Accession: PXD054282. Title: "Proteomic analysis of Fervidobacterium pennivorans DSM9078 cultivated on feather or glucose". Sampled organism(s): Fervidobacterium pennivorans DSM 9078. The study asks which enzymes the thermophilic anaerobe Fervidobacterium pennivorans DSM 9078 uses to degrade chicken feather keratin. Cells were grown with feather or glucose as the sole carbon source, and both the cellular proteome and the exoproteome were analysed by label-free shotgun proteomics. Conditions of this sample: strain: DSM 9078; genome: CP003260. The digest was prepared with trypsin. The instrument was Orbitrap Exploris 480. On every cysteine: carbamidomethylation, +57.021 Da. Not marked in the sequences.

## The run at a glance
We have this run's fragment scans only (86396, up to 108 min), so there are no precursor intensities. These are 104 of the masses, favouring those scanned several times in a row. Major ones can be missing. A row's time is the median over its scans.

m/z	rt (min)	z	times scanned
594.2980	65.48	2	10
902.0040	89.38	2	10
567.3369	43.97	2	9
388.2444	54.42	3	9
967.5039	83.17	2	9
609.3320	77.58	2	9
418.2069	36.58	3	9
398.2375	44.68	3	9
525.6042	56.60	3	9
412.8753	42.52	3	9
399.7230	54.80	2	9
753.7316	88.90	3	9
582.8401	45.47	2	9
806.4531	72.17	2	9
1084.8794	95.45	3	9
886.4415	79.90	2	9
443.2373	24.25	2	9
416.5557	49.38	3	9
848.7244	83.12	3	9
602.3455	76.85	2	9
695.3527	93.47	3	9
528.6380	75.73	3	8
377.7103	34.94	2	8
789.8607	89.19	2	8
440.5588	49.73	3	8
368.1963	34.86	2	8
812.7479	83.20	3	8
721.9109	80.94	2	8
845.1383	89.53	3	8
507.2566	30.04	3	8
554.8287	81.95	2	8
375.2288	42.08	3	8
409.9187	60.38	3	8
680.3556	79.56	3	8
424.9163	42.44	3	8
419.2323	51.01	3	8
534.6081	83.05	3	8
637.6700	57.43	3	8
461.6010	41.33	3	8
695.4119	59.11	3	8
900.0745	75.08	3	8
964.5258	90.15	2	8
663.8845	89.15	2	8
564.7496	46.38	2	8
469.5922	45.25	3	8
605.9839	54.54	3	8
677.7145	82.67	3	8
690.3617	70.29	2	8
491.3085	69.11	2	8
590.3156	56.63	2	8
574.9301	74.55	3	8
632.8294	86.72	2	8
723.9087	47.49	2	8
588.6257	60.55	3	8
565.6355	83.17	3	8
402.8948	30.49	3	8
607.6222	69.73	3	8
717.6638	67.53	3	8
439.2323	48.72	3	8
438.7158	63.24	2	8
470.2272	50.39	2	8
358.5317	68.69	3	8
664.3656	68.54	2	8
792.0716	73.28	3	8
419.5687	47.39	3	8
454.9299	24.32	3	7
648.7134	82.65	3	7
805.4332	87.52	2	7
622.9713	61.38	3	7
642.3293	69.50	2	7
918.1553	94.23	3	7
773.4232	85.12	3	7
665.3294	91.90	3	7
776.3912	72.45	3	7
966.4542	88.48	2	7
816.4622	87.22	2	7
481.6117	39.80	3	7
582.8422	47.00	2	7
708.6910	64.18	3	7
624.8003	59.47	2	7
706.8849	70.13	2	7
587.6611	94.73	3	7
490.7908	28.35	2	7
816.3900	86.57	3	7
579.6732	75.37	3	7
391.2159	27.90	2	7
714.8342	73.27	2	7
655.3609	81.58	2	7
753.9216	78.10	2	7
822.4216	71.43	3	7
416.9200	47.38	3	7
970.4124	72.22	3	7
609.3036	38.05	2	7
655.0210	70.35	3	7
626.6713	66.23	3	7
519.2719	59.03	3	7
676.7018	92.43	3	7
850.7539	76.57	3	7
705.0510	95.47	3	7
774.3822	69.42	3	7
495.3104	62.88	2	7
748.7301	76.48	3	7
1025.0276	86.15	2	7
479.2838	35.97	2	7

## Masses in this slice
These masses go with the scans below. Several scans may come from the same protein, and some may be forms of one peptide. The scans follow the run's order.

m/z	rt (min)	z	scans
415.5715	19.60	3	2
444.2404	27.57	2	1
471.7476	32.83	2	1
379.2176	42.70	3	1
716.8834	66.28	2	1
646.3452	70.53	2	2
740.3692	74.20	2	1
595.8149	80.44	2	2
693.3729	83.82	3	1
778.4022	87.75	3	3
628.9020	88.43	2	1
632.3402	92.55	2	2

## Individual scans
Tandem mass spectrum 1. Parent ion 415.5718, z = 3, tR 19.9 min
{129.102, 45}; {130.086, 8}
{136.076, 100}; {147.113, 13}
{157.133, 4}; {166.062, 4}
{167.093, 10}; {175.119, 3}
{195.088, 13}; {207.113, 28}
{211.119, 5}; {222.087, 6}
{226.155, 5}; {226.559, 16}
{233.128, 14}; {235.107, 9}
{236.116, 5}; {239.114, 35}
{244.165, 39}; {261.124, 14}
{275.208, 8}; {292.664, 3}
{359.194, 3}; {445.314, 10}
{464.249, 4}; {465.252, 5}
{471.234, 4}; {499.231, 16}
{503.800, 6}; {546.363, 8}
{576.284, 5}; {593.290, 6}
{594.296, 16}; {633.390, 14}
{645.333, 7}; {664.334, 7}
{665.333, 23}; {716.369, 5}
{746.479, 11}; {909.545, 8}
Peak identities: 147.113 (y(1) +K); 275.208 (y(2) +K); 445.314 (y(4) +GL); 546.363 (y(5) +T); 633.390 (y(6) +S); 746.479 (y(7) +I); 909.545 (y(8) +Y); 503.800 (y(9)++ +P); 239.114 (b(2) +TH); 499.231 (b(4) +PY); 129.102 (y(1)-H2O); 130.086 (y(1)-NH3); 211.119 (a(2)); 471.234 (a(4)); 233.128 (int(PY-CO)); 261.124 (int(PY)); 359.194 (int(ISTG)); 136.076 (imm(Y))
Rank 1: THPYISTGLKK (secure, 99%)
Protein: Diaminopimelate decarboxylase (lysA, H9UAL9)

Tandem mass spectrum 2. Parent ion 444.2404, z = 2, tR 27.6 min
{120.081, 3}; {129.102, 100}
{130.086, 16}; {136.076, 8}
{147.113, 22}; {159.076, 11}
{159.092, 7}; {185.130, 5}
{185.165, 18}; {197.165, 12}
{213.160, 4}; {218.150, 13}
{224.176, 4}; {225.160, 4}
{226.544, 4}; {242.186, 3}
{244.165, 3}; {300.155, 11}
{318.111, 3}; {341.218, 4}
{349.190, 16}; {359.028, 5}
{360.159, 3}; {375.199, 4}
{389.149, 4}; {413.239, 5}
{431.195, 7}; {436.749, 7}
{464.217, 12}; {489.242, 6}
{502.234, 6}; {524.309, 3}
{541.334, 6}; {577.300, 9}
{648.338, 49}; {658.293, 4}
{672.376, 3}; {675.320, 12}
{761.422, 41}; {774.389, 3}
Peak identities: 147.113 (y(1) +K); 375.199 (y(4) +GNG); 489.242 (y(5) +N); 675.320 (y(6) +W); 774.389 (y(7) +V); 213.160 (b(2) +IV); 129.102 (y(1)-H2O); 130.086 (y(1)-NH3); 658.293 (y(6)-NH3); 185.165 (a(2)); 159.092 (imm(W))
Rank 1: IVWNGNGK (secure, 99%)
Protein: Diaminopimelate decarboxylase (lysA, H9UAL9)

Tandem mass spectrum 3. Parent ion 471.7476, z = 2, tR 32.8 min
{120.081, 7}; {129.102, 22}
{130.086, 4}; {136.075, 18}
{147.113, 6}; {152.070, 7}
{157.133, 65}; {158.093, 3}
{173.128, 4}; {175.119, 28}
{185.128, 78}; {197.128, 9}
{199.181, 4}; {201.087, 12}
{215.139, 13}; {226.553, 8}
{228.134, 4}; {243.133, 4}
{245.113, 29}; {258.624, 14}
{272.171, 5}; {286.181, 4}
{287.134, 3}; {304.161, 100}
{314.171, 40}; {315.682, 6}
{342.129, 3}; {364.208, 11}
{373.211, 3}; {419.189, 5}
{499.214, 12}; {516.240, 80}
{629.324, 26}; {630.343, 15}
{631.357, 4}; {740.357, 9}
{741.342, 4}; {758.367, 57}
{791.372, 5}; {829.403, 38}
Peak identities: 175.119 (y(1) +R); 304.161 (y(2) +E); 419.189 (y(3) +D); 516.240 (y(4) +P); 258.624 (y(4)++); 629.324 (y(5) +I); 758.367 (y(6) +E); 829.403 (y(7) +A); 185.128 (b(2) +LA); 314.171 (b(3) +E); 158.093 (y(1)-NH3); 287.134 (y(2)-NH3); 499.214 (y(4)-NH3); 740.357 (y(6)-H2O); 741.342 (y(6)-NH3); 157.133 (a(2)); 201.087 (int(AE)); 215.139 (int(EI-CO)); 243.133 (int(EI)); 342.129 (int(PDE))
Rank 1: LAEIPDER (secure, 99%)
Protein: Diaminopimelate decarboxylase (lysA, H9UAL9)

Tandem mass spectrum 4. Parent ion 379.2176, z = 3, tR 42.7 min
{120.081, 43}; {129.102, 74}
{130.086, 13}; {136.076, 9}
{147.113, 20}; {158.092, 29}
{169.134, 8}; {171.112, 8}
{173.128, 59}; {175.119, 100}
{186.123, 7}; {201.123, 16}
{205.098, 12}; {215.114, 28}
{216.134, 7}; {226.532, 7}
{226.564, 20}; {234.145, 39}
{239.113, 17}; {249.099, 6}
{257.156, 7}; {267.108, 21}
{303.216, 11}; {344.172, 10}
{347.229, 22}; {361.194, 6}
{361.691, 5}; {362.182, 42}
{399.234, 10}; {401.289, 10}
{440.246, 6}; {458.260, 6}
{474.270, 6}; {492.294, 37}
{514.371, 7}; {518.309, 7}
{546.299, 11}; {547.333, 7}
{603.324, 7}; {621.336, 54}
Peak identities: 147.113 (y(1) +K); 234.145 (y(2) +S); 347.229 (y(3) +L); 201.123 (b(2) +SL); 458.260 (b(4) +KE); 129.102 (y(1)-H2O); 130.086 (y(1)-NH3); 216.134 (y(2)-H2O); 440.246 (b(4)-H2O); 173.128 (a(2))
Rank 1: SLKEMSLLSK (secure, 99%)
Protein: Diaminopimelate decarboxylase (lysA, H9UAL9)

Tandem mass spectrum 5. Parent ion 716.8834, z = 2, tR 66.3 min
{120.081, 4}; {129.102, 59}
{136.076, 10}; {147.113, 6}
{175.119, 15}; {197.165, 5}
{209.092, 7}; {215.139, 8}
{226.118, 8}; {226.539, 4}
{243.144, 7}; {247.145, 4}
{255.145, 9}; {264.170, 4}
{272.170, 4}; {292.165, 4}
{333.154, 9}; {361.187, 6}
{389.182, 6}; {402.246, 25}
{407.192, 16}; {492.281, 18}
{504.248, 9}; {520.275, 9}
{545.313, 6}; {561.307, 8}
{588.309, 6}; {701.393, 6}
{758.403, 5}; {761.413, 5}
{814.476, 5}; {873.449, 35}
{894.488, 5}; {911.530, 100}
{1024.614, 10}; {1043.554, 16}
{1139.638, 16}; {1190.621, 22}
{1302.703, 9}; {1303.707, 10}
Peak identities: 175.119 (y(1) +R); 873.449 (y(7)); 1043.554 (y(9) +GI); 1190.621 (y(10) +F); 243.144 (b(2) +NK); 226.118 (b(2)-NH3); 120.081 (imm(F))
Rank 1: NKFGIPIEMVER (probable, 90%)
Protein: Diaminopimelate decarboxylase (lysA, H9UAL9)

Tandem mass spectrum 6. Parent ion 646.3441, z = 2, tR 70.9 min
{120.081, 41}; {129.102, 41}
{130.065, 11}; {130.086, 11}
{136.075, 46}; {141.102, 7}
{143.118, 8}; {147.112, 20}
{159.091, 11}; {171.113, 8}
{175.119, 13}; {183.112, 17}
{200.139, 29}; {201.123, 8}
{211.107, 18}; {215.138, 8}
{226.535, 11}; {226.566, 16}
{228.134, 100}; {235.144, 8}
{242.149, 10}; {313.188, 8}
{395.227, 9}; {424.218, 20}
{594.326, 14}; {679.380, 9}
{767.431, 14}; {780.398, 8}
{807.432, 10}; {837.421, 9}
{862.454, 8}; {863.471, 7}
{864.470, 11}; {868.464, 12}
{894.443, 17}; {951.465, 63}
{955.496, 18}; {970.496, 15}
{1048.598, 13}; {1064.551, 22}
Peak identities: 147.112 (y(1) +K); 424.218 (y(3) +NY); 594.326 (y(5) +GI); 780.398 (y(6) +W); 837.421 (y(7) +G); 894.443 (y(8) +G); 951.465 (y(9) +G); 1064.551 (y(10) +I); 228.134 (b(2) +IN); 868.464 (b(9)); 129.102 (y(1)-H2O); 130.086 (y(1)-NH3); 211.107 (b(2)-NH3); 200.139 (a(2)); 143.118 (int(IG-CO)); 171.113 (int(IG)); 136.075 (imm(Y)); 159.091 (imm(W))
Rank 1: INIGGGWGINYK (secure, 99%)
Protein: Diaminopimelate decarboxylase (lysA, H9UAL9)

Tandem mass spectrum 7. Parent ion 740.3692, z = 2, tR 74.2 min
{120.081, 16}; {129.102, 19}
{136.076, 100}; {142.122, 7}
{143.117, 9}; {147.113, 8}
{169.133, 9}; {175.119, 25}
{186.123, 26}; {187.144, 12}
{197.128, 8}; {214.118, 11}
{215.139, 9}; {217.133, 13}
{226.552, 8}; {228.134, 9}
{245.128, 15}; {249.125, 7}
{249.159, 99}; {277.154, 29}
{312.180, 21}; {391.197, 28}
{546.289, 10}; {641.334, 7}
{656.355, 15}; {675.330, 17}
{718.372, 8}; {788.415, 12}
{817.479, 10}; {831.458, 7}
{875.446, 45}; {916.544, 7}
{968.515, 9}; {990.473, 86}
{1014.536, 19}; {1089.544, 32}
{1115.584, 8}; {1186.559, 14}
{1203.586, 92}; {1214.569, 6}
Peak identities: 175.119 (y(1) +R); 546.289 (y(4) +ELE); 675.330 (y(5) +E); 788.415 (y(6) +I); 875.446 (y(7) +S); 990.473 (y(8) +D); 1089.544 (y(9) +V); 1203.586 (y(10) +N); 277.154 (b(2) +YI); 391.197 (b(3) +N); 1186.559 (y(10)-NH3); 249.159 (a(2)); 186.123 (int(NV-CO)); 214.118 (int(NV)); 228.134 (int(IN)); 136.076 (imm(Y))
Rank 1: YINVDSIEELER (secure, 99%)
Protein: Diaminopimelate decarboxylase (lysA, H9UAL9)

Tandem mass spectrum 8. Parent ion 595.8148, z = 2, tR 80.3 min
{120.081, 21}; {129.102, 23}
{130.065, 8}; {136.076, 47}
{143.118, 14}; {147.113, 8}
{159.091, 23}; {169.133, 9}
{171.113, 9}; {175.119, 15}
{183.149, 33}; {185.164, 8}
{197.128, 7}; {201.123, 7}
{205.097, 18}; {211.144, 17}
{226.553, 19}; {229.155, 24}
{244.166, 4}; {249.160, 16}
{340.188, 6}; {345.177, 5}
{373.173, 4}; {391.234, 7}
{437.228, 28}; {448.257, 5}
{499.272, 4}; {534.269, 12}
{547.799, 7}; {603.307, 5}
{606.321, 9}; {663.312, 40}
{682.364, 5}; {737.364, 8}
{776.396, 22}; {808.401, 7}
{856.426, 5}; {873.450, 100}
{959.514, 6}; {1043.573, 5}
Peak identities: 175.119 (y(1) +R); 534.269 (y(4) +MVE); 663.312 (y(5) +E); 776.396 (y(6) +I); 873.450 (y(7) +P); 437.228 (y(7)++); 205.097 (b(2) +FG); 856.426 (y(7)-NH3); 143.118 (int(GI-CO)); 171.113 (int(GI)); 183.149 (int(IP-CO)); 211.144 (int(IP)); 340.188 (int(PIE)); 120.081 (imm(F))
Rank 1: FGIPIEMVER (secure, 99%)
Protein: Diaminopimelate decarboxylase (lysA, H9UAL9)
Looks chimeric with: EKSPLYAWAMGTGPFK (3+), giving 147.113 (y(1)); 345.177 (b(3)); 391.234 (y(3)); 448.257 (y(4)); 606.321 (y(6)); 737.364 (y(7)); 808.401 (y(8))

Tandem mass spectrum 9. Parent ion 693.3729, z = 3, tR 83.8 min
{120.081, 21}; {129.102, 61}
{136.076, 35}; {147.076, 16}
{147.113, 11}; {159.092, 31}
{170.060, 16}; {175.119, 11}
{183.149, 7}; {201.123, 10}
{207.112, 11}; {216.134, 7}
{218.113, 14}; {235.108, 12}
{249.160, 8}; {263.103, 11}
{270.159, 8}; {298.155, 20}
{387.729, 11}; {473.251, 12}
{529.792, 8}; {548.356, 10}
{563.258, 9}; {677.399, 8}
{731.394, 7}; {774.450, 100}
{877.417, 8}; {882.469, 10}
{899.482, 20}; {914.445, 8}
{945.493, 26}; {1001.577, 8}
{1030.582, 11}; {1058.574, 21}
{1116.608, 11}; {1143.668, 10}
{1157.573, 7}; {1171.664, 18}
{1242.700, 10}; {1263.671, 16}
Peak identities: 175.119 (y(1) +R); 548.356 (y(4) +LFL); 677.399 (y(5) +E); 774.450 (y(6) +P); 387.729 (y(6)++); 1001.577 (y(8) +NI); 1116.608 (y(9) +D); 1263.671 (y(10) +F); 882.469 (y(15)++); 731.394 (y(12)-NH3++); 298.155 (b(2)-NH3); 216.134 (int(SK)); 235.108 (int(FD-CO)); 263.103 (int(FD)); 120.081 (imm(F)); 159.092 (imm(W))
Rank 1: WKDVASKFDNIPELFLR (secure, 99%)
Protein: Diaminopimelate decarboxylase (lysA, H9UAL9)

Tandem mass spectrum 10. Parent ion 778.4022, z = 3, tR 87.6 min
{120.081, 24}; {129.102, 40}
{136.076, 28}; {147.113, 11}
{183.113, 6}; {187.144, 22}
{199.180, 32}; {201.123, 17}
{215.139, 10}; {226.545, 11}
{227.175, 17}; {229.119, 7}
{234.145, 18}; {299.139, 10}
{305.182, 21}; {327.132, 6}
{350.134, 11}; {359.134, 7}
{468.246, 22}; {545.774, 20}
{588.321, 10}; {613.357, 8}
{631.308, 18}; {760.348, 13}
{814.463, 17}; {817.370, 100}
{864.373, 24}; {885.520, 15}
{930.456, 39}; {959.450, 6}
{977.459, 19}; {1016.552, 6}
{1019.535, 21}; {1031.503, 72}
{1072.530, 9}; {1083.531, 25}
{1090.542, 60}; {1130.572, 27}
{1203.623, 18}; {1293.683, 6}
Peak identities: 147.113 (y(1) +K); 234.145 (y(2) +S); 305.182 (y(3) +A); 468.246 (y(4) +Y); 631.308 (y(5) +Y); 760.348 (y(6) +E); 817.370 (y(7) +G); 930.456 (y(8) +L); 1031.503 (y(9) +T); 1130.572 (y(10) +V); 227.175 (b(2) +IL); 613.357 (b(5) +KEE); 1090.542 (b(10)); 545.774 (b(10)++); 1203.623 (b(11) +I); 129.102 (y(1)-H2O); 1072.530 (b(10)-H2O); 199.180 (a(2)); 183.113 (int(VT-H2O)); 187.144 (int(TL-CO)); 201.123 (int(VT)); 215.139 (int(TL)); 229.119 (int(DI)); 299.139 (int(YY-CO)); 327.132 (int(YY)); 350.134 (int(GEY)); 120.081 (imm(F)); 136.076 (imm(Y))
Rank 1: ILKEEGFGTDIVTLGEYYASK (secure, 99%)
Protein: Diaminopimelate decarboxylase (lysA, H9UAL9)

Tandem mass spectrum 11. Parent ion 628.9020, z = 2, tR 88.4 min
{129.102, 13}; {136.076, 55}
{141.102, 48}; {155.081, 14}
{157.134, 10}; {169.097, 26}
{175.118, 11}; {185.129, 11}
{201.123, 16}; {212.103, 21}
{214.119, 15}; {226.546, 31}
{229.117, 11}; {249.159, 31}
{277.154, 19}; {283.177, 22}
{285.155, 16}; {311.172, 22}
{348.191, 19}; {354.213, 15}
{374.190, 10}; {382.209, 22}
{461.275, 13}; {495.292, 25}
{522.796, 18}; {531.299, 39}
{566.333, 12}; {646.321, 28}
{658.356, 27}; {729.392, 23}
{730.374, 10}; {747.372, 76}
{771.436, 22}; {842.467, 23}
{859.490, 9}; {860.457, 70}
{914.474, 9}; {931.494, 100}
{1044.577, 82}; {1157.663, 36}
Peak identities: 277.154 (b(2) +YI); 771.436 (b(8)); 129.102 (y(1)-H2O); 249.159 (a(2)); 136.076 (imm(Y))
Rank 1: YIIGPAGVLILK (uncertain, 60%)
Protein: Diaminopimelate decarboxylase (lysA, H9UAL9), if the peptide is right

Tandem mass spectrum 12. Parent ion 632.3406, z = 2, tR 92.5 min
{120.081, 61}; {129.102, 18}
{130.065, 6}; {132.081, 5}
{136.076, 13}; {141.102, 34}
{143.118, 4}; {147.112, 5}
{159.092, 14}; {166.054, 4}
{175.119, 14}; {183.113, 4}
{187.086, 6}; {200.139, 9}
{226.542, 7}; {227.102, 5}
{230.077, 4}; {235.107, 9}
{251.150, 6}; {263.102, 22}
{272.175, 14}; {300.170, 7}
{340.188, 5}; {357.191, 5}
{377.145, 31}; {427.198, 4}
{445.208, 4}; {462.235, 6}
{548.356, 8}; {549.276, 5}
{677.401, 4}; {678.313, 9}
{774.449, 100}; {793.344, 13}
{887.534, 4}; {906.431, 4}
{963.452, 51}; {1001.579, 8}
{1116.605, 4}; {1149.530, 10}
Against scan 9, this peptide measures about 814.43 Da lighter. Shared peaks include scan 9's y(1), y(4), y(5), y(6), y(8) and y(9).
Peak identities: 175.119 (y(1) +R); 548.356 (y(4) +LFL); 677.401 (y(5) +E); 774.449 (y(6) +P); 887.534 (y(7) +I); 1001.579 (y(8) +N); 1116.605 (y(9) +D); 263.102 (b(2) +FD); 377.145 (b(3) +N); 235.107 (a(2)); 227.102 (int(PE)); 230.077 (int(DN)); 340.188 (int(IPE)); 120.081 (imm(F))
Rank 1: FDNIPELFLR (secure, 99%)
Protein: Diaminopimelate decarboxylase (lysA, H9UAL9)

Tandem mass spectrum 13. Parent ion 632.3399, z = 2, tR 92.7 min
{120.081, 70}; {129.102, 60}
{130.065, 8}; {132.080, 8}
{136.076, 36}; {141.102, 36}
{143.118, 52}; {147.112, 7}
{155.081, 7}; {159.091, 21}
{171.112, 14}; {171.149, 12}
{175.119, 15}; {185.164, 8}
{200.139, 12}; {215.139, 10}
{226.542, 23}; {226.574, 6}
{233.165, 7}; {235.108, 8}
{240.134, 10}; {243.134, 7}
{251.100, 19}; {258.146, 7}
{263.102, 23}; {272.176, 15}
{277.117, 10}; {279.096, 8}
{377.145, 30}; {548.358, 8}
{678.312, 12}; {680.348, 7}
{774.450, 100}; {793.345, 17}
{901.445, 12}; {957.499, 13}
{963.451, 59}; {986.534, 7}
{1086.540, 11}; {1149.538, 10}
Same precursor as scan 12 and at about the same time. The peaks in common include scan 12's b(2), b(3), y(1), y(4) and y(6).
Peak identities: 175.119 (y(1) +R); 548.358 (y(4) +LFL); 774.450 (y(6) +PE); 263.102 (b(2) +FD); 377.145 (b(3) +N); 235.108 (a(2)); 120.081 (imm(F))
Rank 1: FDNIPELFLR (secure, 99%)
Protein: Diaminopimelate decarboxylase (lysA, H9UAL9)

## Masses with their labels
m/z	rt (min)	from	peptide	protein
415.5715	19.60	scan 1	THPYISTGLKK	lysA
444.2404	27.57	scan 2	IVWNGNGK	lysA
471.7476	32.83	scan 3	LAEIPDER	lysA
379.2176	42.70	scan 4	SLKEMSLLSK	lysA
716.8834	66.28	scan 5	NKFGIPIEMVER	lysA
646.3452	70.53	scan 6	INIGGGWGINYK	lysA
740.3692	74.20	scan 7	YINVDSIEELER	lysA
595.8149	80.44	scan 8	FGIPIEMVER	lysA
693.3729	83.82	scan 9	WKDVASKFDNIPELFLR	lysA
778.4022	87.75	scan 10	ILKEEGFGTDIVTLGEYYASK	lysA
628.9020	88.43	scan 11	YIIGPAGVLILK (uncertain)	lysA, if the peptide is right
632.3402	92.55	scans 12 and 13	FDNIPELFLR	lysA

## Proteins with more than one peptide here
- Scans 1, 2, 3, 4, 5, 6, 7, 8, 9, 10, 12 and 13: 11 peptides of Diaminopimelate decarboxylase (lysA, H9UAL9). These scans cover residues 70-116, 119-147, 156-178 and 226-237 of its 403 residues. Scan 11 may belong here too.